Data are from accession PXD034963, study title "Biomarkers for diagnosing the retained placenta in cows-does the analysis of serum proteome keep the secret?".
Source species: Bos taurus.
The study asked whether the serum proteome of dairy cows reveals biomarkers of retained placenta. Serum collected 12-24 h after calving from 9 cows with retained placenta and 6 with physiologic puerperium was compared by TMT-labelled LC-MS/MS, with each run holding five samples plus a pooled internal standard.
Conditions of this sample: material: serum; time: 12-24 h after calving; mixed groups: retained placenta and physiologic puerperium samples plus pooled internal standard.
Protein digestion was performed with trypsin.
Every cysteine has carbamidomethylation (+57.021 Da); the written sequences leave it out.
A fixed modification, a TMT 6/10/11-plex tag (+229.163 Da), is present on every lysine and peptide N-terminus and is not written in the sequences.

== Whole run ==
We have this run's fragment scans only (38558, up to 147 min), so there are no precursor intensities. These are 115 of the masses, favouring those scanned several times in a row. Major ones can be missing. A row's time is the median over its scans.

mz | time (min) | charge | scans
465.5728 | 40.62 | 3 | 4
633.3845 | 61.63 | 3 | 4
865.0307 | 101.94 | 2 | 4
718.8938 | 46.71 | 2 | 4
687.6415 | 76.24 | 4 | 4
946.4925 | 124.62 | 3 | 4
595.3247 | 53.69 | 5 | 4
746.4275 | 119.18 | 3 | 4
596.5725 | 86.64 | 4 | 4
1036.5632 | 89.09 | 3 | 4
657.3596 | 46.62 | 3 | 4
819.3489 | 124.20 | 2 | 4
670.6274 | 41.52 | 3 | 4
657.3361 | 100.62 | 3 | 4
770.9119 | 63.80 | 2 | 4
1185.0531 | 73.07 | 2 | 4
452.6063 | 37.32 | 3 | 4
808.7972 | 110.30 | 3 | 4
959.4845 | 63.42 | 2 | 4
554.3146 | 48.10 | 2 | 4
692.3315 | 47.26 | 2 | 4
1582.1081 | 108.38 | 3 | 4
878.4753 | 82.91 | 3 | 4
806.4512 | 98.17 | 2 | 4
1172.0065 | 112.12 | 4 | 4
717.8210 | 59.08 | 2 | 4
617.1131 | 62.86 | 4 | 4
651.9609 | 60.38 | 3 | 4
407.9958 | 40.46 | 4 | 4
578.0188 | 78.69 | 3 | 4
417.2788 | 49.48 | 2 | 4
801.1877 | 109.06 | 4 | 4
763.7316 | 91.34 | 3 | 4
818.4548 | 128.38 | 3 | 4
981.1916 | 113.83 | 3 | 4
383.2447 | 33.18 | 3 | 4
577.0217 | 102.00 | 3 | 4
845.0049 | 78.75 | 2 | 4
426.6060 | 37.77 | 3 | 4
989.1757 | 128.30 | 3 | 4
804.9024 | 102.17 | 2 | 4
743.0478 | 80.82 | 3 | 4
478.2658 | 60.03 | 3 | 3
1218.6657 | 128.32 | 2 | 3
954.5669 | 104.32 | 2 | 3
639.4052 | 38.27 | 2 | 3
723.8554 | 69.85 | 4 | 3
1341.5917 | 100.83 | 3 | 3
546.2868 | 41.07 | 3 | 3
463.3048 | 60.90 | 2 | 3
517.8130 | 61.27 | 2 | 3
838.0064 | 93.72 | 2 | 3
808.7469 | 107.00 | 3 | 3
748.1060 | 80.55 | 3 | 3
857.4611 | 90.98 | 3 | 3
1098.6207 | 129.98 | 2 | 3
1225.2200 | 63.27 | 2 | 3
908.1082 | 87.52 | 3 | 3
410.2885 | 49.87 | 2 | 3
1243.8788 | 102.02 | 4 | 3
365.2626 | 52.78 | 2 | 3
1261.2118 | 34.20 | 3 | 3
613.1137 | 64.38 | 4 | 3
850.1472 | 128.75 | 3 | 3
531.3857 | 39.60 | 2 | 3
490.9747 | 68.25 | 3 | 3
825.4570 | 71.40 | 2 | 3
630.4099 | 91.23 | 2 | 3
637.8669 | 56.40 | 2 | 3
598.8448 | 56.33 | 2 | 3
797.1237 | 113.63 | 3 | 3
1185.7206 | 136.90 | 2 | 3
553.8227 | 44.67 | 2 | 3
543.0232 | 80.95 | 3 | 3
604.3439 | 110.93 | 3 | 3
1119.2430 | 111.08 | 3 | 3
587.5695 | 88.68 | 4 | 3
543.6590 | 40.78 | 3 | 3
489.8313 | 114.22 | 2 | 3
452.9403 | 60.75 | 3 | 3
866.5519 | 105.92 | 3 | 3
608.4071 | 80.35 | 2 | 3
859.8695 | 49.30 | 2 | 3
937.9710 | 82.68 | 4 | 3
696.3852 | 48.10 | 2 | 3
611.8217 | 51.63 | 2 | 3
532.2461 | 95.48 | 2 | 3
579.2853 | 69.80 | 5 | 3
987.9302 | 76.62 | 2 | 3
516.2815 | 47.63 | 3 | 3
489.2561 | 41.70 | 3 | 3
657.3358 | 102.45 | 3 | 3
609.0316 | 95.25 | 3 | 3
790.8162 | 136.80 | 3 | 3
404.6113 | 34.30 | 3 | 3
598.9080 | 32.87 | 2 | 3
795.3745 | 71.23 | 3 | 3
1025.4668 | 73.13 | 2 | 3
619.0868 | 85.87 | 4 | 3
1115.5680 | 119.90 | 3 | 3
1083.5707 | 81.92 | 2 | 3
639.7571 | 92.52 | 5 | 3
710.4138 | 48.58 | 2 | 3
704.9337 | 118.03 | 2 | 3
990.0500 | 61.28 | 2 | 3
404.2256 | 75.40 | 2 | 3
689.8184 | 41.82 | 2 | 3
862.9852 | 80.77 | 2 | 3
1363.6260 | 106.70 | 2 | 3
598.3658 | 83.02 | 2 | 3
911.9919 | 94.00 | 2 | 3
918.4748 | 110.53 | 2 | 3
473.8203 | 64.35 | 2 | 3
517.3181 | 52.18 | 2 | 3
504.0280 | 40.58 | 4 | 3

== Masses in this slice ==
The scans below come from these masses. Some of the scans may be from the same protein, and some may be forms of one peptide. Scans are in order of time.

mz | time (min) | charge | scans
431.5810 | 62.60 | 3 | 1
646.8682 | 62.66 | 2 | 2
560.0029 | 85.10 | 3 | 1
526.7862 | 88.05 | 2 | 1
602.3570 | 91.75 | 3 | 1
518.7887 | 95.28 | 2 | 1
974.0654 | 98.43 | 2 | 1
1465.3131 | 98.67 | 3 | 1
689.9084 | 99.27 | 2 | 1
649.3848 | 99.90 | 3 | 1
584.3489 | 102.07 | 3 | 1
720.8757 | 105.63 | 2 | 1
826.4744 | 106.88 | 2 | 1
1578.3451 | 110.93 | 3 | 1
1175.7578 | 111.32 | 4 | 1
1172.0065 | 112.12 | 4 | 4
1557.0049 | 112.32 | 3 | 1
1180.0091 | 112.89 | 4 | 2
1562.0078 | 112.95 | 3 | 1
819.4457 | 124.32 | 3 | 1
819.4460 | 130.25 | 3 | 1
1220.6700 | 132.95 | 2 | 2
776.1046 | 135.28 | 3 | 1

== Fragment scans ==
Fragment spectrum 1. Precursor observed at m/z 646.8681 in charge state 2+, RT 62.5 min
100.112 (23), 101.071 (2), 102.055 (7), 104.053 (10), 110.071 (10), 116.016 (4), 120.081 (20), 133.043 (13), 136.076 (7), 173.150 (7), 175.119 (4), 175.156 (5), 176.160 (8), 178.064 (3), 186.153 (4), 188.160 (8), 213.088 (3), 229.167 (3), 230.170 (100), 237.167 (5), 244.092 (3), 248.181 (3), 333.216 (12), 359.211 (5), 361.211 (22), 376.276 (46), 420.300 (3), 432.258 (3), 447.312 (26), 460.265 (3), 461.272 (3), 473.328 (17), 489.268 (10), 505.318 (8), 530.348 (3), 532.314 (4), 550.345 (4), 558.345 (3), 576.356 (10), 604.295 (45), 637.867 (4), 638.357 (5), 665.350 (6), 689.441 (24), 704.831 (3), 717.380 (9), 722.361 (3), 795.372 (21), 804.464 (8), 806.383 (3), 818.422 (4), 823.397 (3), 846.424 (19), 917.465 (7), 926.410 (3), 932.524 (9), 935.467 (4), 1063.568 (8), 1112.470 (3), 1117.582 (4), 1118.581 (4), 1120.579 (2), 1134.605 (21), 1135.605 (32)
Annotation: y1 +K at 376.28 | y2 +A at 447.31 | y3 +E at 576.36 | y4 +L at 689.44 | y5 +D at 804.46 | y6 +Q at 932.52 | b1 +M at 361.21 | b2 +Q at 489.27 | b3 +D at 604.30 | b4 +L at 717.38 | b5 +E at 846.42 | b6 +A at 917.47 | y3-H2O at 558.35 | a1 at 333.22 | a2 at 461.27 | a5 at 818.42 | precursor-H2O++ at 637.87 | precursor-NH3++ at 638.36 | Q immonium at 101.07 | E immonium at 102.06 | M immonium at 104.05 | intact tag at 230.17
Putative peptide: MQDLEAK [very high, 99%]
Source protein: Serpin A3-3 (SERPINA3-3, Q3ZEJ6) (or a close relative)

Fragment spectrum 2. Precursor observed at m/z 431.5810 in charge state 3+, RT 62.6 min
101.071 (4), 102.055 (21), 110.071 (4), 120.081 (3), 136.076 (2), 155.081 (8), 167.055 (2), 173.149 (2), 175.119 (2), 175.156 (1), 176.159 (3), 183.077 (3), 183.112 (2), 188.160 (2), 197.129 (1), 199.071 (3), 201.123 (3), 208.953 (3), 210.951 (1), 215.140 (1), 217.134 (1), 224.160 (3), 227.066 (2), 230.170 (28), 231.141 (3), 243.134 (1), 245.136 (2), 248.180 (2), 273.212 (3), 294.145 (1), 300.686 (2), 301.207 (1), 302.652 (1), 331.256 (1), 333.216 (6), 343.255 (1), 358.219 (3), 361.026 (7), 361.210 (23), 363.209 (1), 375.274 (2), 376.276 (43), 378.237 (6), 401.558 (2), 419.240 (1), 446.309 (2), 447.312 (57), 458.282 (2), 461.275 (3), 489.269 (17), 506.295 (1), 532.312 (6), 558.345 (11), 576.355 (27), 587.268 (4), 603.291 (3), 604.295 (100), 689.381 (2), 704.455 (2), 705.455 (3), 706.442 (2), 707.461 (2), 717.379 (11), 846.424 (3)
The same neutral mass as scan 1, at another charge and at about the same time. Shared peaks include that scan's b1, b2, b3, b4, b5, y1, y2 and y3.
Annotation: y1 +K at 376.28 | y2 +A at 447.31 | y2++ at 224.16 | y3 +E at 576.36 | b1 +M at 361.21 | b2 +Q at 489.27 | b3 +D at 604.30 | b4 +L at 717.38 | b5 +E at 846.42 | y3-H2O at 558.35 | b3-NH3 at 587.27 | a1 at 333.22 | a2 at 461.28 | a4 at 689.38 | int(LE-CO) at 215.14 | int(LE) at 243.13 | Q immonium at 101.07 | E immonium at 102.06 | intact tag at 230.17
Putative peptide: MQDLEAK [very high, 99%]
Source protein: Serpin A3-3 (SERPINA3-3, Q3ZEJ6) (or a close relative)

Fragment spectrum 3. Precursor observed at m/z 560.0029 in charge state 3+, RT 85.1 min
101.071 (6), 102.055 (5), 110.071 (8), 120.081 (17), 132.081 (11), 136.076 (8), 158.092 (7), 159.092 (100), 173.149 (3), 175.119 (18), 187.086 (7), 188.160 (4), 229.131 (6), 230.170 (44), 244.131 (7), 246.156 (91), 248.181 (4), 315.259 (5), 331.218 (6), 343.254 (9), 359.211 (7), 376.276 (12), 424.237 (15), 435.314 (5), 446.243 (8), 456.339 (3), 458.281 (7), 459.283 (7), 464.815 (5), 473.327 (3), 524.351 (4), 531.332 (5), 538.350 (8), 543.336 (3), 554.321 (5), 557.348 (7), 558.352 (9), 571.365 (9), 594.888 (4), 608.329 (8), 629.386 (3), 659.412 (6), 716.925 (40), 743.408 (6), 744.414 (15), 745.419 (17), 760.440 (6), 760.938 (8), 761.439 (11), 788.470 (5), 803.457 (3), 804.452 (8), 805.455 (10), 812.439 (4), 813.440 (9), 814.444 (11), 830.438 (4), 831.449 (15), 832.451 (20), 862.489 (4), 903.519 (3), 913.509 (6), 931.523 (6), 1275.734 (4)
Annotation: y1 +R at 175.12 | y2 +A at 246.16 | y7++ at 554.32 | b1 +L at 343.25 | b2 +L at 456.34 | b3 +D at 571.37 | b4++ +K at 464.82 | b5++ +F at 538.35 | b6++ +I at 594.89 | b7++ +E at 659.41 | b8++ +D at 716.93 | y1-NH3 at 158.09 | y2-NH3 at 229.13 | a1 at 315.26 | E immonium at 102.06 | F immonium at 120.08 | intact tag at 230.17
Putative peptide: LLDKFIEDAR [very high, 99%]
Source protein: Serpin A3-3 (SERPINA3-3, Q3ZEJ6) (or a close relative)

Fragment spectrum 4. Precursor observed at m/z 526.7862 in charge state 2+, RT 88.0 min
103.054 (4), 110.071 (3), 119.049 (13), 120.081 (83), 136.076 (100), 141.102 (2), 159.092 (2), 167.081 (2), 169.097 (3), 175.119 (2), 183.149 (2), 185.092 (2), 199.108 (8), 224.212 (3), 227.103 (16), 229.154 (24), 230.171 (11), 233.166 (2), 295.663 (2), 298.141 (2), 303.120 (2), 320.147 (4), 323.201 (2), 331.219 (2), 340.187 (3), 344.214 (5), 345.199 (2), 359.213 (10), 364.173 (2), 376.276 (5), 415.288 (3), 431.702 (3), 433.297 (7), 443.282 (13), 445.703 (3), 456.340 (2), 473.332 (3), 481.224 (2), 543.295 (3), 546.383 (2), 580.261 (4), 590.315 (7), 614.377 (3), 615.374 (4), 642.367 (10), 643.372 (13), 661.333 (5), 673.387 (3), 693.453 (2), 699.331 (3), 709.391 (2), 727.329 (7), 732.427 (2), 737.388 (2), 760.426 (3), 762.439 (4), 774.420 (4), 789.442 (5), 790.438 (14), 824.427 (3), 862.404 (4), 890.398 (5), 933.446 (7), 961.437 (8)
Annotation: y2 +PL at 229.15 | b1 +N at 344.21 | b2 +V at 443.28 | b3 +M[+15.9949] at 590.32 | b4 +F at 737.39 | b5 +S at 824.43 | b4-CH4SO at 673.39 | a2 at 415.29 | a4 at 709.39 | F immonium at 120.08 | intact tag at 230.17
Putative peptide: NVM[+15.9949]FSPL [low, 40%]
Source protein: Serpin A3-3 (SERPINA3-3, Q3ZEJ6) (or a close relative), if the peptide is right

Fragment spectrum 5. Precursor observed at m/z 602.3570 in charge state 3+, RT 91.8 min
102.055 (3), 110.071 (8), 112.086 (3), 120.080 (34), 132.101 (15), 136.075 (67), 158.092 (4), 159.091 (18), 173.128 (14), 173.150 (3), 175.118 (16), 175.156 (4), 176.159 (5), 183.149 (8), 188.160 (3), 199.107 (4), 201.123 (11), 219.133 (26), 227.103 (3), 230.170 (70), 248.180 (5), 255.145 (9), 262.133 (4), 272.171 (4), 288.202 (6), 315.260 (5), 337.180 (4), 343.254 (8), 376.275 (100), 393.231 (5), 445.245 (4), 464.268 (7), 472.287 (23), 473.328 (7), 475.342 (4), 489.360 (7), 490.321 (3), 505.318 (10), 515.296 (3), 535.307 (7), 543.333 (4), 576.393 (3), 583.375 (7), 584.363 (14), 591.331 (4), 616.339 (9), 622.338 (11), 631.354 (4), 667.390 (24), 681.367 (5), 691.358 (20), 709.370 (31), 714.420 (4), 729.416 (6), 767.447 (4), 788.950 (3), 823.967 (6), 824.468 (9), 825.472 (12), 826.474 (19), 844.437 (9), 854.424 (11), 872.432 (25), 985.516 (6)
Annotation: y1 +R at 175.12 | y2 +P at 272.17 | y4 +LS at 472.29 | b1 +I at 343.25 | b4 +EEL at 714.42 | b7++ +FKD at 667.39 | b9++ +LS at 767.45 | y1-NH3 at 158.09 | y2-NH3 at 255.15 | a1 at 315.26 | E immonium at 102.06 | R-NH3 immonium at 112.09 | F immonium at 120.08 | intact tag at 230.17
Putative peptide: IEELFKDLSPR [very high, 98%]
Source protein: Serpin A3-3 (SERPINA3-3, Q3ZEJ6) (or a close relative)

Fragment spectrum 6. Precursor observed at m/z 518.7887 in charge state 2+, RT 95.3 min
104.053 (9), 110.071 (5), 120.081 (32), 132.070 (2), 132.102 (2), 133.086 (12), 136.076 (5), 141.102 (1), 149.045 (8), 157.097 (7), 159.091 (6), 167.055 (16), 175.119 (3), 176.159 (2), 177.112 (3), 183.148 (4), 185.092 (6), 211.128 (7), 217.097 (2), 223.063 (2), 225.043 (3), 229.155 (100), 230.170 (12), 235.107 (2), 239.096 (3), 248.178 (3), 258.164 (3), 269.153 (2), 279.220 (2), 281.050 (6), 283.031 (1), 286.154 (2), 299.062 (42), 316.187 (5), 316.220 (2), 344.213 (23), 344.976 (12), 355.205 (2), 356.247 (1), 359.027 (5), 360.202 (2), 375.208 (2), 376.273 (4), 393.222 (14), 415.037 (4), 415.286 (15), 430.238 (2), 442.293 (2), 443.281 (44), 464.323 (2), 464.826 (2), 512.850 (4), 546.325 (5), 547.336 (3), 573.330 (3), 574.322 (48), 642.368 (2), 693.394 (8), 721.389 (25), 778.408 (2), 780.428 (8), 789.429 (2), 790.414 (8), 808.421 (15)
Annotation: y1 +L at 132.10 | y2 +P at 229.16 | y3 +S at 316.19 | b1 +N at 344.21 | b2 +V at 443.28 | b3 +M at 574.32 | b4 +F at 721.39 | b5 +S at 808.42 | b5-H2O at 790.41 | a1 at 316.22 | a2 at 415.29 | a3 at 546.33 | a4 at 693.39 | a5 at 780.43 | int(SP-CO) at 157.10 | int(SP) at 185.09 | int(FS-H2O) at 217.10 | int(FS) at 235.11 | M immonium at 104.05 | F immonium at 120.08 | intact tag at 230.17
Putative peptide: NVMFSPL [very high, 98%]
Source protein: Serpin A3-3 (SERPINA3-3, Q3ZEJ6) (or a close relative)

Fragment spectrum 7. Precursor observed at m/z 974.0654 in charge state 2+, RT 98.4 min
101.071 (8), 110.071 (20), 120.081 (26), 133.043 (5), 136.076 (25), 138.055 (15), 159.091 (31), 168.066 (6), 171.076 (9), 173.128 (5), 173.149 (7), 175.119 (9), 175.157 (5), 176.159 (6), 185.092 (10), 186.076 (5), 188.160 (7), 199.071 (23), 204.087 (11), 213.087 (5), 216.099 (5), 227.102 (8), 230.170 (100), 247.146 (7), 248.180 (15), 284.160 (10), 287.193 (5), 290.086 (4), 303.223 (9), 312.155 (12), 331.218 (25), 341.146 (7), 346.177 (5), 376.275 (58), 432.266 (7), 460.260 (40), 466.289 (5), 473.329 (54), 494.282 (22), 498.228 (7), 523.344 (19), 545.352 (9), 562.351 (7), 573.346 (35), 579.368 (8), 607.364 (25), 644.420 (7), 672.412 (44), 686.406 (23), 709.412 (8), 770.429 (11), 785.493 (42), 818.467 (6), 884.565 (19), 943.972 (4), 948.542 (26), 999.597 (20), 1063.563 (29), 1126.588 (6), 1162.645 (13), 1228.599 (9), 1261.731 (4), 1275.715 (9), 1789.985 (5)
Annotation: y1 +K at 376.28 | y2 +F at 523.34 | y3 +Y at 686.41 | y5 +YV at 948.54 | y6 +N[+0.9840] at 1063.56 | y8 +LV at 1275.72 | b1 +T at 331.22 | b2 +E at 460.26 | b3 +L at 573.35 | b4 +V at 672.41 | b5 +L at 785.49 | b6 +V at 884.57 | b7 +N[+0.9840] at 999.60 | b8 +Y at 1162.65 | b9 +V at 1261.73 | a1 at 303.22 | a2 at 432.27 | a3 at 545.35 | a4 at 644.42 | F immonium at 120.08 | Y immonium at 136.08 | intact tag at 230.17
Putative peptide: TELVLVN[+0.9840]YVYFK [very high, 99%]
Source protein: Serpin A3-3 (SERPINA3-3, Q3ZEJ6) (or a close relative)

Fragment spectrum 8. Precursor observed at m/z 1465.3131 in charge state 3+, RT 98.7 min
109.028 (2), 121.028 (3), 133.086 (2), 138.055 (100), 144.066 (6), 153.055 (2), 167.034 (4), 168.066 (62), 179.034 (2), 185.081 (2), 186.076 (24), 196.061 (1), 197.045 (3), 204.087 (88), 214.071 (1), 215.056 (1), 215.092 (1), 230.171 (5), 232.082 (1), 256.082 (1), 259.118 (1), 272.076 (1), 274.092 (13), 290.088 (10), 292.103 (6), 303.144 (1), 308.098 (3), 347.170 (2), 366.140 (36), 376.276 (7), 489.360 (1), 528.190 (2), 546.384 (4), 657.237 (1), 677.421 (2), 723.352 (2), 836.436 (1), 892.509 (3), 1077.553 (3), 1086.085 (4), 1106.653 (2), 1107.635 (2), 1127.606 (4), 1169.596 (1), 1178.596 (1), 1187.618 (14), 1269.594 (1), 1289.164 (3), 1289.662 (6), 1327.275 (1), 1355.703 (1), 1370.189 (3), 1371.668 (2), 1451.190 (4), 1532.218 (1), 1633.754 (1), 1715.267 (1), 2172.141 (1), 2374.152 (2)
Annotation: y1 +K at 376.28 | y2 +I at 489.36 | y3 +G at 546.38 | y4 +M at 677.42 | y6 +SQ at 892.51 | y8 +TL at 1106.65 | b4 at 723.35 | b5 +L at 836.44 | HexNAc fragment oxonium at 138.06 | HexNAc fragment oxonium at 144.07 | HexNAc-2H2O oxonium at 168.07 | HexNAc-H2O oxonium at 186.08 | HexNAc oxonium at 204.09 | NeuAc-H2O oxonium at 274.09 | NeuGc-H2O oxonium at 290.09 | NeuAc oxonium at 292.10 | NeuGc oxonium at 308.10 | HexHexNAc oxonium at 366.14 | Hex2HexNAc oxonium at 528.19 | HexHexNAcNeuAc oxonium at 657.24 | Y0++ at 1086.09 | Y1++ at 1187.62 | Y2++ at 1289.16 | Y3++ at 1370.19 | Y4++ at 1451.19 | Y5++ at 1532.22 | intact tag at 230.17 | Y2++ isotope at 1289.66
Putative peptide: SNYELN[+2220.7674]DTLSQMGIK at M+2 [high, 90%]
Source protein: Serpin A3-3 (SERPINA3-3, Q3ZEJ6) (or a close relative)

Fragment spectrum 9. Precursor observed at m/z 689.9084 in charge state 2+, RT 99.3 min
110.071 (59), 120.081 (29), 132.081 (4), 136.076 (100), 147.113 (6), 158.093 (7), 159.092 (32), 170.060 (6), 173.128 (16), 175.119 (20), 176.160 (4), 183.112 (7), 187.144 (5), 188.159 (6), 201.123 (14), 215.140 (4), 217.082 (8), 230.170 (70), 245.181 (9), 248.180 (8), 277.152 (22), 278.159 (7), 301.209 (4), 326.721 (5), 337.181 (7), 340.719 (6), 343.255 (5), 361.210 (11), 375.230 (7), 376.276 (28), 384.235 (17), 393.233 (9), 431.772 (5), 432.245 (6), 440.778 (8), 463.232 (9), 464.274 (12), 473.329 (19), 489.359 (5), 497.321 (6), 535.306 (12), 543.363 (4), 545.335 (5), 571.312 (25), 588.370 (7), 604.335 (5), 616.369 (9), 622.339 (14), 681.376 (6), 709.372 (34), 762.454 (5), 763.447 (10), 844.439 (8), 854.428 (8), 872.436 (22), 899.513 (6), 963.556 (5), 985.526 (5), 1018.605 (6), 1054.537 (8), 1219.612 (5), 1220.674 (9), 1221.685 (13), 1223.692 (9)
Annotation: y1 +R at 175.12 | y10 at 1018.61 | b1 +M at 361.21 | b2 +A at 432.25 | b3 +L at 545.34 | b4 +A at 616.37 | b5 +F at 763.45 | b7 +LS at 963.56 | y1-NH3 at 158.09 | F immonium at 120.08 | intact tag at 230.17
Putative peptide: MALAFLSLGAR [high, 85%]
Source protein: Serpin A3-3 (SERPINA3-3, Q3ZEJ6) (or a close relative)

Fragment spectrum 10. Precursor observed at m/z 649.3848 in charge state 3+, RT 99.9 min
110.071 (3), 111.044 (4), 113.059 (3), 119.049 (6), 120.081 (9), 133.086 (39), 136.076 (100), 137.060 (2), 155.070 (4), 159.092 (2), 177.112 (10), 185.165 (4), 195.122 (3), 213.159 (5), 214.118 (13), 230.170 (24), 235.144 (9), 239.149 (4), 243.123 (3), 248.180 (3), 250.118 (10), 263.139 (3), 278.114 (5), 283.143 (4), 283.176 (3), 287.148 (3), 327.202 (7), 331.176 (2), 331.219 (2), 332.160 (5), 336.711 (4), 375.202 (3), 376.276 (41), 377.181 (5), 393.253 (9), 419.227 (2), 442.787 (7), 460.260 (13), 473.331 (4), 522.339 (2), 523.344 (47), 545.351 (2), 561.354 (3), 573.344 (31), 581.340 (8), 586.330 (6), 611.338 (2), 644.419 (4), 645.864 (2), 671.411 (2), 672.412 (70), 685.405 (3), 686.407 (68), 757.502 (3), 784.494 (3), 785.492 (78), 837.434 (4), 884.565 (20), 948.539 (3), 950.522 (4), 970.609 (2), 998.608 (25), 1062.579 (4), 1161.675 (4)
Against scan 7, the neutral mass is about 0.98 Da lighter. The peaks in common include scan 7's b3, b4, b5, b6, y1, y2, y3 and y5. Moved by the same mass: that scan's b7 to 998.61, b8 to 1161.68, y6 to 1062.58.
Annotation: y1 +K at 376.28 | y2 +F at 523.34 | y3 +Y at 686.41 | y5 +YV at 948.54 | y6 +N at 1062.58 | b1 +T at 331.22 | b2 +E at 460.26 | b3 +L at 573.34 | b4 +V at 672.41 | b5 +L at 785.49 | b6 +V at 884.57 | b7 +N at 998.61 | b8 +Y at 1161.68 | a3 at 545.35 | a4 at 644.42 | a5 at 757.50 | a7 at 970.61 | int(LV-CO) at 185.17 | int(LV) at 213.16 | int(VN) at 214.12 | int(YV-CO) at 235.14 | int(NY-CO) at 250.12 | int(YV) at 263.14 | int(NY) at 278.11 | int(LVN) at 327.20 | int(VNY) at 377.18 | F immonium at 120.08 | Y immonium at 136.08 | intact tag at 230.17
Putative peptide: TELVLVNYVYFK [very high, 99%]
Source protein: Serpin A3-3 (SERPINA3-3, Q3ZEJ6) (or a close relative)

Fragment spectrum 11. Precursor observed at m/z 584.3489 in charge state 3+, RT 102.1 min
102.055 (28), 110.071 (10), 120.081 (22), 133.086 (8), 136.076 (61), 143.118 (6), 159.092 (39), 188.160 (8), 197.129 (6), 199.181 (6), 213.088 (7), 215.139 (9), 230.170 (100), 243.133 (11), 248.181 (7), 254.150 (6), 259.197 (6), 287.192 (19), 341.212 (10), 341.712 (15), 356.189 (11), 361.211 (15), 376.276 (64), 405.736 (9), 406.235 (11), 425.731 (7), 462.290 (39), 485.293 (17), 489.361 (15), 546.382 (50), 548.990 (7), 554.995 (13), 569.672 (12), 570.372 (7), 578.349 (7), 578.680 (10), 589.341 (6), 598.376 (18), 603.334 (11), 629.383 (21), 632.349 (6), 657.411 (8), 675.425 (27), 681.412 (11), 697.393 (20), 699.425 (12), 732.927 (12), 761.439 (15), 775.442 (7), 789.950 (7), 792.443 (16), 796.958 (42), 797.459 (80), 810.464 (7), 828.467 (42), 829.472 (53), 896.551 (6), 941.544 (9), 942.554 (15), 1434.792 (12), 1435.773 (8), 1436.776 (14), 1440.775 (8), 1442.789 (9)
Annotation: y1 +K at 376.28 | y2 +L at 489.36 | y3 +G at 546.38 | y6++ +ILE[+21.9819] at 462.29 | y11++ at 732.93 | b1 +G at 287.19 | b3 +PT at 485.29 | b4 +L at 598.38 | b5 +T at 699.43 | b6 +E at 828.47 | b7 +I at 941.54 | b5-H2O at 681.41 | b6-H2O at 810.46 | a1 at 259.20 | precursor-H2O+++ at 578.35 | precursor-NH3+++ at 578.68 | E immonium at 102.06 | intact tag at 230.17
Putative peptide: GPTLTEILEGLK with a sodium ion in place of a proton (+21.982 Da); the site is not settled [high, 90%]
Source protein: Serpin A3-3 (SERPINA3-3, Q3ZEJ6) (or a close relative)

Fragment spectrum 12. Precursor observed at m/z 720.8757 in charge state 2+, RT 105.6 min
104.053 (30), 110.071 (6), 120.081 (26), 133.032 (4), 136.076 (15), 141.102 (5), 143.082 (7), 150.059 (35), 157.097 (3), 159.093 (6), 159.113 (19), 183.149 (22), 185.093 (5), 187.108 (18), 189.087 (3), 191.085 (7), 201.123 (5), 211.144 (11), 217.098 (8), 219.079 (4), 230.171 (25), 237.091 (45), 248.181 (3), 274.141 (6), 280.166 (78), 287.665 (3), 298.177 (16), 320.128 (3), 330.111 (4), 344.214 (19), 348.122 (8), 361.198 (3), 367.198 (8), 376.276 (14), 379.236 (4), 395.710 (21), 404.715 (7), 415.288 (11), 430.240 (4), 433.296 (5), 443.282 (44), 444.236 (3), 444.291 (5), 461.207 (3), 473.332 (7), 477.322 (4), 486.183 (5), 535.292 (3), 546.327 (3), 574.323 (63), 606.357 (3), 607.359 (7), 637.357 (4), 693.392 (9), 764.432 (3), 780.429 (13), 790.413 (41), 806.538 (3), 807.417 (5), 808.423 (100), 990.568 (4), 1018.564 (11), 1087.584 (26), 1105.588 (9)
Compared with scan 6, the neutral mass is about 404.17 Da heavier. Shared peaks include scan 6's b1, b2, b3 and b5.
Annotation: y1 +M at 150.06 | y2 +S at 237.09 | b1 +N at 344.21 | b2 +V at 443.28 | b3 +M at 574.32 | b5 +FS at 808.42 | b7 +PL at 1018.56 | b8 +S at 1105.59 | y2-H2O at 219.08 | b5-H2O at 790.41 | b8-H2O at 1087.58 | a2 at 415.29 | a3 at 546.33 | a5 at 780.43 | a7 at 990.57 | int(SP-CO) at 157.10 | int(SV-CO) at 159.11 | int(PL-CO) at 183.15 | int(SP) at 185.09 | int(SV) at 187.11 | int(LS) at 201.12 | int(PL) at 211.14 | int(SVS) at 274.14 | int(SPL-H2O) at 280.17 | int(SPL) at 298.18 | M immonium at 104.05 | F immonium at 120.08 | intact tag at 230.17
Putative peptide: NVMFSPLSVSM [very high, 99%]
Source protein: Serpin A3-3 (SERPINA3-3, Q3ZEJ6) (or a close relative)

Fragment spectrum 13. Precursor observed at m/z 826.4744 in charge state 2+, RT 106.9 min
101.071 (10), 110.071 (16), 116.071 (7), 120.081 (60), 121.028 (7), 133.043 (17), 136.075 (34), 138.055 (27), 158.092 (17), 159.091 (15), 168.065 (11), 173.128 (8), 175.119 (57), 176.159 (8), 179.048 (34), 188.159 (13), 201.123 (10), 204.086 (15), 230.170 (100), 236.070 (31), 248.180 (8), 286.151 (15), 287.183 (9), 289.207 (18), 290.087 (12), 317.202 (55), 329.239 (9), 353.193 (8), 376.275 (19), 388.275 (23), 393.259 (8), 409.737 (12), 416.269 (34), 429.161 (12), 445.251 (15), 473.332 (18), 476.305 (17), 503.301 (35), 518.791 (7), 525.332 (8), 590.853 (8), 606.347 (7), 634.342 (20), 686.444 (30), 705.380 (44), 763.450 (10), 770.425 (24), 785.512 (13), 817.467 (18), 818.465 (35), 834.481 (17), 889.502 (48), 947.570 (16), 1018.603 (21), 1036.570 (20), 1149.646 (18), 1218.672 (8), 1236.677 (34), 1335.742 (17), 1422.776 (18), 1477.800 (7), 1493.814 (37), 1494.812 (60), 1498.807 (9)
Relative to scan 9, the neutral mass is about 273.13 Da heavier. Shared peaks include that scan's y1 and y10. Moved by the same mass: that scan's b1 to 634.34 (b4 here), b2 to 705.38 (b5 here), b3 to 818.47 (b6 here), b4 to 889.50 (b7 here), b5 to 1036.57 (b8 here).
Annotation: y1 +R at 175.12 | y7 at 763.45 | y8 +A at 834.48 | y9 +L at 947.57 | y10 +A at 1018.60 | y13 +VSM at 1335.74 | b1 +S at 317.20 | b2 +V at 416.27 | b3 +S at 503.30 | b4 +M at 634.34 | b5 +A at 705.38 | b6 +L at 818.47 | b7 +A at 889.50 | b8 +F at 1036.57 | b9 +L at 1149.65 | b10 +S at 1236.68 | y1-NH3 at 158.09 | y3-NH3 at 286.15 | b10-H2O at 1218.67 | a1 at 289.21 | a2 at 388.28 | a4 at 606.35 | precursor-H2O++ at 817.47 | int(LS-CO) at 173.13 | int(LS) at 201.12 | F immonium at 120.08 | intact tag at 230.17
Putative peptide: SVSMALAFLSLGAR [very high, 99%]
Source protein: Serpin A3-3 (SERPINA3-3, Q3ZEJ6) (or a close relative)

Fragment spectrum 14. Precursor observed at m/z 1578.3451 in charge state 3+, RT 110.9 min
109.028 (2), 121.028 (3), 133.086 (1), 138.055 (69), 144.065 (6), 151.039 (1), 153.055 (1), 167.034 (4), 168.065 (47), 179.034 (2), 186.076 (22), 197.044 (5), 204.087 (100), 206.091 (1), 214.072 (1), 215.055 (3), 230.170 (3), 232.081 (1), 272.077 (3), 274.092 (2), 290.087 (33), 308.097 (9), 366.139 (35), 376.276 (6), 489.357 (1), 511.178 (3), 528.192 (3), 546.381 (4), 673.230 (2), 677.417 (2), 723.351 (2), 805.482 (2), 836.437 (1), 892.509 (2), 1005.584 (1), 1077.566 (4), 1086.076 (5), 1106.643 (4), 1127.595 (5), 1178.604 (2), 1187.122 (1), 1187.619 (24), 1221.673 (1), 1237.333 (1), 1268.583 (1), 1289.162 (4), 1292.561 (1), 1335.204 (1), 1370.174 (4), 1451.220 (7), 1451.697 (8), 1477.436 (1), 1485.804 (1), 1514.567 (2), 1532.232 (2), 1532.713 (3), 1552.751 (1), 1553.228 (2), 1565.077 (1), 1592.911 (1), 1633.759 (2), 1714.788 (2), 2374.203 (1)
Annotation: y1 +K at 376.28 | y2 +I at 489.36 | y3 +G at 546.38 | y4 +M at 677.42 | y5 +Q at 805.48 | y6 +S at 892.51 | y7 +L at 1005.58 | y8 +T at 1106.64 | y9 +D at 1221.67 | b4 at 723.35 | b5 +L at 836.44 | HexNAc fragment oxonium at 138.06 | HexNAc fragment oxonium at 144.07 | HexNAc-2H2O oxonium at 168.07 | HexNAc-H2O oxonium at 186.08 | HexNAc oxonium at 204.09 | NeuGc-H2O oxonium at 290.09 | NeuGc oxonium at 308.10 | HexHexNAc oxonium at 366.14 | Hex2HexNAc oxonium at 528.19 | Y0++ at 1086.08 | Y1++ at 1187.62 | Y2++ at 1289.16 | Y3++ at 1370.17 | Y4++ at 1451.22 | Y5++ at 1532.23 | Y1 at 2374.20 | intact tag at 230.17
Putative peptide: SNYELN[+2560.8679]DTLSQMGIK at M+1 [high, 90%]
Source protein: Serpin A3-3 (SERPINA3-3, Q3ZEJ6) (or a close relative)

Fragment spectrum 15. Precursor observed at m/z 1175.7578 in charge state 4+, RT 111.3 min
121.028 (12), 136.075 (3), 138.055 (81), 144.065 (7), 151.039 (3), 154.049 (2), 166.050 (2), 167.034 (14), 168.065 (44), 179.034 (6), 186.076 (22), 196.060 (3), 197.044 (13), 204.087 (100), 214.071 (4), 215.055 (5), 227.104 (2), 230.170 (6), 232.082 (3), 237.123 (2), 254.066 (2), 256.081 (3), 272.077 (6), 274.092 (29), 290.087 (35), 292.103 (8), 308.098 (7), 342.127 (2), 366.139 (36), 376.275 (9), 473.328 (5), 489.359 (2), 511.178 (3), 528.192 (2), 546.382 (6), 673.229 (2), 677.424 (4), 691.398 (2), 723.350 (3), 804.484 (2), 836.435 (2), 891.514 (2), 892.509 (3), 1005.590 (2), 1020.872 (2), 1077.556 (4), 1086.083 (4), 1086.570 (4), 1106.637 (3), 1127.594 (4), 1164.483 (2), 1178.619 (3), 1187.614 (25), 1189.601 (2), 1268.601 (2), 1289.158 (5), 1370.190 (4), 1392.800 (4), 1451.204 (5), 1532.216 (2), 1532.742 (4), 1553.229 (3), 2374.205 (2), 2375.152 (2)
Annotation: y1 +K at 376.28 | y2 +I at 489.36 | y3 +G at 546.38 | y4 +M at 677.42 | y6 +SQ at 892.51 | y7 +L at 1005.59 | y8 +T at 1106.64 | b4 at 723.35 | b5 +L at 836.44 | HexNAc fragment oxonium at 138.06 | HexNAc fragment oxonium at 144.07 | HexNAc-2H2O oxonium at 168.07 | HexNAc-H2O oxonium at 186.08 | HexNAc oxonium at 204.09 | NeuAc-H2O oxonium at 274.09 | NeuGc-H2O oxonium at 290.09 | NeuAc oxonium at 292.10 | NeuGc oxonium at 308.10 | HexHexNAc oxonium at 366.14 | Hex2HexNAc oxonium at 528.19 | Y0++ at 1086.08 | Y1++ at 1187.61 | Y2++ at 1289.16 | Y3++ at 1370.19 | Y4++ at 1451.20 | Y5++ at 1532.22 | Y1 at 2374.21 | Y immonium at 136.08 | intact tag at 230.17
Putative peptide: SNYELN[+2527.8577]DTLSQMGIK at M+1 [high, 90%]
Source protein: Serpin A3-3 (SERPINA3-3, Q3ZEJ6) (or a close relative)

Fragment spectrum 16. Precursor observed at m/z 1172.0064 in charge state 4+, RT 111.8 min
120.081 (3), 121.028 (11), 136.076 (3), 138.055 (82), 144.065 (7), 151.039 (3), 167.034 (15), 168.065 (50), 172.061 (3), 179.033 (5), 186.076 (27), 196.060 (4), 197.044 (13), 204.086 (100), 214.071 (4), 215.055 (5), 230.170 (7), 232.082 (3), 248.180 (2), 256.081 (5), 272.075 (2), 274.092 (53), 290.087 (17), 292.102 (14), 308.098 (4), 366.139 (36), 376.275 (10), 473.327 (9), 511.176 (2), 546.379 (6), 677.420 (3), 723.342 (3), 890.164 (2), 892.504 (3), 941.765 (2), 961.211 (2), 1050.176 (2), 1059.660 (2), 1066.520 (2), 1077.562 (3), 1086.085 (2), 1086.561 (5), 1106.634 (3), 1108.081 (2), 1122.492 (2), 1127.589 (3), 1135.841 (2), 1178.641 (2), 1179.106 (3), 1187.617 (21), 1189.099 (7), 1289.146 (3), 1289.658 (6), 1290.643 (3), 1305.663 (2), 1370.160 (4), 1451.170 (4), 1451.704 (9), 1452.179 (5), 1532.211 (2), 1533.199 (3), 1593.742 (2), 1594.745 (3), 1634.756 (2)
Annotation: y1 +K at 376.28 | y3 +GI at 546.38 | y4 +M at 677.42 | y6 +SQ at 892.50 | y8 +TL at 1106.63 | b4 at 723.34 | HexNAc fragment oxonium at 138.06 | HexNAc fragment oxonium at 144.07 | HexNAc-2H2O oxonium at 168.07 | HexNAc-H2O oxonium at 186.08 | HexNAc oxonium at 204.09 | NeuAc-H2O oxonium at 274.09 | NeuGc-H2O oxonium at 290.09 | NeuAc oxonium at 292.10 | NeuGc oxonium at 308.10 | HexHexNAc oxonium at 366.14 | Y0++ at 1086.09 | Y1++ at 1187.62 | Y2++ at 1289.15 | Y3++ at 1370.16 | Y5++ at 1532.21 | Y immonium at 136.08 | intact tag at 230.17 | Y2++ isotope at 1289.66
Putative peptide: SNYELN[+2511.8628]DTLSQMGIK at M+2 [high, 90%]
Source protein: Serpin A3-3 (SERPINA3-3, Q3ZEJ6) (or a close relative)

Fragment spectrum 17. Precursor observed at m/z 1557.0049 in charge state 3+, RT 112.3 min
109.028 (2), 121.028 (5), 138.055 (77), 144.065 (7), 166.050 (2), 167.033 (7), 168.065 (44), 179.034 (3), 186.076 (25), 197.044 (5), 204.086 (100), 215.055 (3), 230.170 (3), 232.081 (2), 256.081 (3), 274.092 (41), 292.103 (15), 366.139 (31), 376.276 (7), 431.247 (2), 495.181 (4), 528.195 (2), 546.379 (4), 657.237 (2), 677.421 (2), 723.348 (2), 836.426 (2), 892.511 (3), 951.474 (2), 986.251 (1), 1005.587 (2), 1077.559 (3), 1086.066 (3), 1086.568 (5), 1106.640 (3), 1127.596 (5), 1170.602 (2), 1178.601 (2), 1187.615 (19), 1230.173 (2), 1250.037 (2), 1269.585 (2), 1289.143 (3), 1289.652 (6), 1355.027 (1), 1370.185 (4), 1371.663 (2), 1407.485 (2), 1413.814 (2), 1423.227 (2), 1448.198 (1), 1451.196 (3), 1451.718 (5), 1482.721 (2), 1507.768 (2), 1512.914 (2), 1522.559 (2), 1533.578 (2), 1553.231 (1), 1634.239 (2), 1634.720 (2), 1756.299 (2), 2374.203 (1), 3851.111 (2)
Annotation: y1 +K at 376.28 | y3 +GI at 546.38 | y4 +M at 677.42 | y6 +SQ at 892.51 | y7 +L at 1005.59 | y8 +T at 1106.64 | b2 +SN at 431.25 | b4 +YE at 723.35 | b5 +L at 836.43 | HexNAc fragment oxonium at 138.06 | HexNAc fragment oxonium at 144.07 | HexNAc-2H2O oxonium at 168.07 | HexNAc-H2O oxonium at 186.08 | HexNAc oxonium at 204.09 | NeuAc-H2O oxonium at 274.09 | NeuAc oxonium at 292.10 | HexHexNAc oxonium at 366.14 | Hex2HexNAc oxonium at 528.20 | HexHexNAcNeuAc oxonium at 657.24 | Y0++ at 1086.07 | Y1++ at 1187.62 | Y2++ at 1289.14 | Y3++ at 1370.19 | Y4++ at 1451.20 | Y1 at 2374.20 | intact tag at 230.17 | Y0++ isotope at 1086.57 | Y2++ isotope at 1289.65
Putative peptide: SNYELN[+2495.8679]DTLSQMGIK at M+2 [high, 90%]
Source protein: Serpin A3-3 (SERPINA3-3, Q3ZEJ6) (or a close relative)

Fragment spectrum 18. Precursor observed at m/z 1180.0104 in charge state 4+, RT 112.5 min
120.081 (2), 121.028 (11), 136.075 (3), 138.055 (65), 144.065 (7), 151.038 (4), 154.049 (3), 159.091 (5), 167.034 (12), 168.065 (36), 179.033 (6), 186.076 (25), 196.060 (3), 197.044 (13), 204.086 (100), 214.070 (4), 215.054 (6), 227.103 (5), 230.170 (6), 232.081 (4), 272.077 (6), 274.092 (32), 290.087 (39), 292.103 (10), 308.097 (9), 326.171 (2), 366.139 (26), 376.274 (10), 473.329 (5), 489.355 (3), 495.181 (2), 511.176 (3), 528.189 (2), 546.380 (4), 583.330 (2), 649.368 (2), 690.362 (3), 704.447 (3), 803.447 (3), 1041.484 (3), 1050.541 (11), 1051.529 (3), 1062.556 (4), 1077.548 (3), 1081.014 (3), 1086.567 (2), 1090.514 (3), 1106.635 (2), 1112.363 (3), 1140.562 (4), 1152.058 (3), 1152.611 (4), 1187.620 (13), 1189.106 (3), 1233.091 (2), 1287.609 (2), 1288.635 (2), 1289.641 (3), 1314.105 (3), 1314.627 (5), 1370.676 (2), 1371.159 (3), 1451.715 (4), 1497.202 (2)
Annotation: nothing assigned
Putative peptide: unknown

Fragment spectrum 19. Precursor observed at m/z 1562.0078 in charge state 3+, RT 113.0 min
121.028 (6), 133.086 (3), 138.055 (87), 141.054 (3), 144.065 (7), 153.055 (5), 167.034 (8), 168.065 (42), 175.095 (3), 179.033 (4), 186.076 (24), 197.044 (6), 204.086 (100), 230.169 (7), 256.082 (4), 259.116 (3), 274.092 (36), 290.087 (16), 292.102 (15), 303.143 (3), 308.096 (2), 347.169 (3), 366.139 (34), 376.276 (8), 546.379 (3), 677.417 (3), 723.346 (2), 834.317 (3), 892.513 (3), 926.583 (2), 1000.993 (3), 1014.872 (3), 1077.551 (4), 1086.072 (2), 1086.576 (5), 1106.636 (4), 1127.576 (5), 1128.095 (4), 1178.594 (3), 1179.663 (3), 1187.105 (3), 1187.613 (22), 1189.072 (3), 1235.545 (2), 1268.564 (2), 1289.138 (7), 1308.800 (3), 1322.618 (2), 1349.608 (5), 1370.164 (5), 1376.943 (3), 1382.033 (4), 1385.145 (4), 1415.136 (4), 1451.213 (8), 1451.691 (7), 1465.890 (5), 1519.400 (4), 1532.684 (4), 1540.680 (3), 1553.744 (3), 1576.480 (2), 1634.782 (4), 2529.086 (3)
Annotation: y1 +K at 376.28 | y3 +GI at 546.38 | y4 +M at 677.42 | y6 +SQ at 892.51 | y8 +TL at 1106.64 | b4 at 723.35 | HexNAc fragment oxonium at 138.06 | HexNAc fragment oxonium at 144.07 | HexNAc-2H2O oxonium at 168.07 | HexNAc-H2O oxonium at 186.08 | HexNAc oxonium at 204.09 | NeuAc-H2O oxonium at 274.09 | NeuGc-H2O oxonium at 290.09 | NeuAc oxonium at 292.10 | NeuGc oxonium at 308.10 | HexHexNAc oxonium at 366.14 | Y0++ at 1086.07 | Y1++ at 1187.61 | Y2++ at 1289.14 | Y3++ at 1370.16 | Y4++ at 1451.21 | intact tag at 230.17 | Y0++ isotope at 1086.58
Putative peptide: SNYELN[+2511.8628]DTLSQMGIK at M+1 [high, 90%]
Source protein: Serpin A3-3 (SERPINA3-3, Q3ZEJ6) (or a close relative)

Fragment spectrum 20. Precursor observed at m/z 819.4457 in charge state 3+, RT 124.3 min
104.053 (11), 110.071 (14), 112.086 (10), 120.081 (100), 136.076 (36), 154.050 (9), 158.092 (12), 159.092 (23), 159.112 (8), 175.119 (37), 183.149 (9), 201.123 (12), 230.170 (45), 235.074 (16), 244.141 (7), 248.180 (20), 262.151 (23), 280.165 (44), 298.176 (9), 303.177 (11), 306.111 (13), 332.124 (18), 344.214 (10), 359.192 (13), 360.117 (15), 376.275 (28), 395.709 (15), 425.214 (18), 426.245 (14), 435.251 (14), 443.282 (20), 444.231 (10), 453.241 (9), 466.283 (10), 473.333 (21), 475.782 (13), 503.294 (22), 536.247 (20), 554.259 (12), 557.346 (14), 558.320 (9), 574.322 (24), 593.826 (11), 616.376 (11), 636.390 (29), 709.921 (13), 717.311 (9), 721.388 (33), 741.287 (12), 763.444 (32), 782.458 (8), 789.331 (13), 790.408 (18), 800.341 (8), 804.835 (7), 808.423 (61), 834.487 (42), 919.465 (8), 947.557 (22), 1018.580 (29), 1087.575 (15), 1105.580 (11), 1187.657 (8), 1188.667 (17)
Against scan 13, this peptide measures about 804.38 Da heavier. Recurring here: scan 13's y1, y7, y8 and y9.
Annotation: y1 +R at 175.12 | y3 +GA at 303.18 | y5 +SL at 503.29 | y6 +L at 616.38 | y7 +F at 763.44 | y8 +A at 834.49 | y9 +L at 947.56 | b1 +N at 344.21 | b2 +V at 443.28 | b3 +M at 574.32 | b4 +F at 721.39 | b5 +S at 808.42 | b8 +PLS at 1105.58 | y1-NH3 at 158.09 | y12-CH4SO at 1188.67 | b5-H2O at 790.41 | b8-H2O at 1087.58 | int(LS) at 201.12 | int(SM[+15.9949]) at 235.07 | int(SPL-H2O) at 280.17 | int(SPL) at 298.18 | int(SM[+15.9949]A) at 306.11 | M immonium at 104.05 | R-NH3 immonium at 112.09 | F immonium at 120.08 | intact tag at 230.17
Putative peptide: NVMFSPLSVSM[+15.9949]ALAFLSLGAR [very high, 99%]
Source protein: Serpin A3-3 (SERPINA3-3, Q3ZEJ6) (or a close relative)

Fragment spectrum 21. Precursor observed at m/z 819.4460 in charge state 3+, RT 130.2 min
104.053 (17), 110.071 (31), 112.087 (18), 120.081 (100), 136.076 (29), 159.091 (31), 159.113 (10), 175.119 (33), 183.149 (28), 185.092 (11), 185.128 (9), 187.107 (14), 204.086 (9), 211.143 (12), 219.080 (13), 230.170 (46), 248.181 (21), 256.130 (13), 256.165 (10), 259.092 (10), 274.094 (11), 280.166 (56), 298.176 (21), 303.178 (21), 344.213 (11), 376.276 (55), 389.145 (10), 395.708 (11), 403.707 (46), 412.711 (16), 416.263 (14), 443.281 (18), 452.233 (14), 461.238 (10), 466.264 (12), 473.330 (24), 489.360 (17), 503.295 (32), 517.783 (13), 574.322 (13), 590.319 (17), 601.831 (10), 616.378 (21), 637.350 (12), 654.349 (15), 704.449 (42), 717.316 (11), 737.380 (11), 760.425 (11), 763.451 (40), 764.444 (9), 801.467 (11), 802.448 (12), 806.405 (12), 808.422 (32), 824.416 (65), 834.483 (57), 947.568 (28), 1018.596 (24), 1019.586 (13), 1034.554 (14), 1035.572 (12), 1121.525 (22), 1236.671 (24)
Same precursor as scan 20, but 6 min later. A modification may sit on another residue here, which would move the fragments between the two sites. Recurring here: that scan's b2, y1, y3, y5, y6, y7, y8 and y9.
Annotation: y1 +R at 175.12 | y3 +GA at 303.18 | y4 +L at 416.26 | y5 +S at 503.30 | y6 +L at 616.38 | y7 +F at 763.45 | y8 +A at 834.48 | y9 +L at 947.57 | y10 +A at 1018.60 | y12 +SM at 1236.67 | b1 +N at 344.21 | b2 +V at 443.28 | b3 +M[+15.9949] at 590.32 | b4 +F at 737.38 | b5 +S at 824.42 | b7 +PL at 1034.55 | b5-H2O at 806.41 | int(ALA) at 256.17 | int(SPL-H2O) at 280.17 | int(SPL) at 298.18 | M immonium at 104.05 | R-NH3 immonium at 112.09 | F immonium at 120.08 | intact tag at 230.17
Putative peptide: NVM[+15.9949]FSPLSVSMALAFLSLGAR [very high, 99%]
Source protein: Serpin A3-3 (SERPINA3-3, Q3ZEJ6) (or a close relative)

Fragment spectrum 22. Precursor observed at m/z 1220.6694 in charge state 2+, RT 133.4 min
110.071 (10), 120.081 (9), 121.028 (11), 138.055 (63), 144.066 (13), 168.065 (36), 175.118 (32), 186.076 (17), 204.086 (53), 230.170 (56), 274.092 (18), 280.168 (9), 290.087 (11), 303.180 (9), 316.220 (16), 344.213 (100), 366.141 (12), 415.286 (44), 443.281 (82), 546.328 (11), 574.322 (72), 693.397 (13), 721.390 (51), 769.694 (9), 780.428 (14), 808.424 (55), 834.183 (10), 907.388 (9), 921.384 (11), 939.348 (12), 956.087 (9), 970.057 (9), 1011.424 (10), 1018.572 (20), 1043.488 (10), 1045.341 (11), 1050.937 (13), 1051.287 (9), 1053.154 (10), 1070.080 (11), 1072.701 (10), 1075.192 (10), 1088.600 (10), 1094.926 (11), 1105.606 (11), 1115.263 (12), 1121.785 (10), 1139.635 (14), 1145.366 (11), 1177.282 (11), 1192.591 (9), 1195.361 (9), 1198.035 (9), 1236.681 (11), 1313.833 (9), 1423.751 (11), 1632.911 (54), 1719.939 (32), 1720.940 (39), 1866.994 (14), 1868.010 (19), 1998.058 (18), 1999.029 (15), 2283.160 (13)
Against scan 20, this peptide measures about 15.99 Da lighter. The peaks in common include scan 20's b1, b2, b3, b4, b5, y1 and y3.
Annotation: y1 +R at 175.12 | y3 +GA at 303.18 | y12 at 1236.68 | y16 at 1632.91 | y17 +S at 1719.94 | y18 +F at 1866.99 | y19 +M at 1998.06 | b1 +N at 344.21 | b2 +V at 443.28 | b3 +M at 574.32 | b4 +F at 721.39 | b5 +S at 808.42 | b7 +PL at 1018.57 | b8 +S at 1105.61 | a1 at 316.22 | a2 at 415.29 | a3 at 546.33 | a4 at 693.40 | a5 at 780.43 | F immonium at 120.08 | intact tag at 230.17 | y17 isotope at 1720.94 | y18 isotope at 1868.01
Putative peptide: NVMFSPLSVSMALAFLSLGAR [very high, 99%]
Source protein: Serpin A3-3 (SERPINA3-3, Q3ZEJ6) (or a close relative)

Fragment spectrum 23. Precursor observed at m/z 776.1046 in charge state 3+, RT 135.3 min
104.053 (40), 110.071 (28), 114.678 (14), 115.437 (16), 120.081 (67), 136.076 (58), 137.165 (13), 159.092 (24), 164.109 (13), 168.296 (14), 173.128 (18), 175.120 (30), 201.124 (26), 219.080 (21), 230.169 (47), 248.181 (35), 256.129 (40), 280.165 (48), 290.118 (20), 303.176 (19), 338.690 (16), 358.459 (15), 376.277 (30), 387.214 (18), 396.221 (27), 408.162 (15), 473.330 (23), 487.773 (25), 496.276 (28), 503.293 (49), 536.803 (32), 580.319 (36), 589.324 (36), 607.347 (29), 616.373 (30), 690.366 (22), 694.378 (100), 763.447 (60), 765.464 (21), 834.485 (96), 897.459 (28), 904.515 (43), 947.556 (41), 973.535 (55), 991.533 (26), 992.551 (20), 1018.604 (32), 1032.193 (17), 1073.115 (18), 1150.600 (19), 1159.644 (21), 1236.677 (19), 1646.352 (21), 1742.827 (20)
Compared with scan 22, the neutral mass is about 114.03 Da lighter. Recurring here: that scan's y1, y3 and y12. Moved by the same mass: that scan's b4 to 607.35 (b3 here), b5 to 694.38 (b4 here).
Annotation: y1 +R at 175.12 | y3 +GA at 303.18 | y5 +SL at 503.29 | y6 +L at 616.37 | y7 +F at 763.45 | y8 +A at 834.49 | y9 +L at 947.56 | y10 +A at 1018.60 | y12 +SM at 1236.68 | b3 +VMF at 607.35 | b4 +S at 694.38 | b6 +PL at 904.52 | b7 +S at 991.53 | b7-H2O at 973.54 | b9-H2O at 1159.64 | int(LS-CO) at 173.13 | int(LS) at 201.12 | int(SM) at 219.08 | int(SMA) at 290.12 | M immonium at 104.05 | F immonium at 120.08 | intact tag at 230.17
Putative peptide: VMFSPLSVSMALAFLSLGAR [very high, 99%]
Source protein: Serpin A3-3 (SERPINA3-3, Q3ZEJ6) (or a close relative)

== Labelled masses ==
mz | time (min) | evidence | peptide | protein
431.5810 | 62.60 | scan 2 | MQDLEAK | SERPINA3-3 (or a close relative)
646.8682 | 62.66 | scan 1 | MQDLEAK | SERPINA3-3 (or a close relative)
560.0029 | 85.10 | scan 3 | LLDKFIEDAR | SERPINA3-3 (or a close relative)
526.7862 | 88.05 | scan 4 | NVM[+15.9949]FSPL (only a guess) | SERPINA3-3 (or a close relative), if the peptide is right
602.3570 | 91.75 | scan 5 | IEELFKDLSPR | SERPINA3-3 (or a close relative)
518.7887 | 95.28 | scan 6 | NVMFSPL | SERPINA3-3 (or a close relative)
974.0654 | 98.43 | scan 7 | TELVLVN[+0.9840]YVYFK | SERPINA3-3 (or a close relative)
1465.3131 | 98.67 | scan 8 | SNYELN[+2220.7674]DTLSQMGIK at M+2 | SERPINA3-3 (or a close relative)
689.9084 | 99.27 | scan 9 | MALAFLSLGAR | SERPINA3-3 (or a close relative)
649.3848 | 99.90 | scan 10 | TELVLVNYVYFK | SERPINA3-3 (or a close relative)
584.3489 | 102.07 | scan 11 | GPTLTEILEGLK plus a sodium ion in place of a proton (+21.982 Da), site not determined | SERPINA3-3 (or a close relative)
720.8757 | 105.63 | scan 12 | NVMFSPLSVSM | SERPINA3-3 (or a close relative)
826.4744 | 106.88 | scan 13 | SVSMALAFLSLGAR | SERPINA3-3 (or a close relative)
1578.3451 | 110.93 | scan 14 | SNYELN[+2560.8679]DTLSQMGIK at M+1 | SERPINA3-3 (or a close relative)
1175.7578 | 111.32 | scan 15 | SNYELN[+2527.8577]DTLSQMGIK at M+1 | SERPINA3-3 (or a close relative)
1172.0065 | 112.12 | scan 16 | SNYELN[+2511.8628]DTLSQMGIK at M+2 | SERPINA3-3 (or a close relative)
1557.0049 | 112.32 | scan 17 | SNYELN[+2495.8679]DTLSQMGIK at M+2 | SERPINA3-3 (or a close relative)
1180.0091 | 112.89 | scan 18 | unlabelled | -
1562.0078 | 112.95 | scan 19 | SNYELN[+2511.8628]DTLSQMGIK at M+1 | SERPINA3-3 (or a close relative)
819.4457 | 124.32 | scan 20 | NVMFSPLSVSM[+15.9949]ALAFLSLGAR | SERPINA3-3 (or a close relative)
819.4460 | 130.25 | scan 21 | NVM[+15.9949]FSPLSVSMALAFLSLGAR | SERPINA3-3 (or a close relative)
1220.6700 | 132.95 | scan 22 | NVMFSPLSVSMALAFLSLGAR | SERPINA3-3 (or a close relative)
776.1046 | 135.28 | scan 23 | VMFSPLSVSMALAFLSLGAR | SERPINA3-3 (or a close relative)

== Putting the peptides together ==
- Scans 1, 2, 3, 5, 6, 7, 8, 9, 10, 11, 12, 13, 14, 15, 16, 17, 19, 20, 21, 22 and 23: 12 peptides of Serpin A3-3 (SERPINA3-3, Q3ZEJ6). These scans cover residues 66-98, 143-152, 186-208, 277-283 and 313-327 of its 411 residues. Each could also come from a close relative. Scan 4 may belong here too.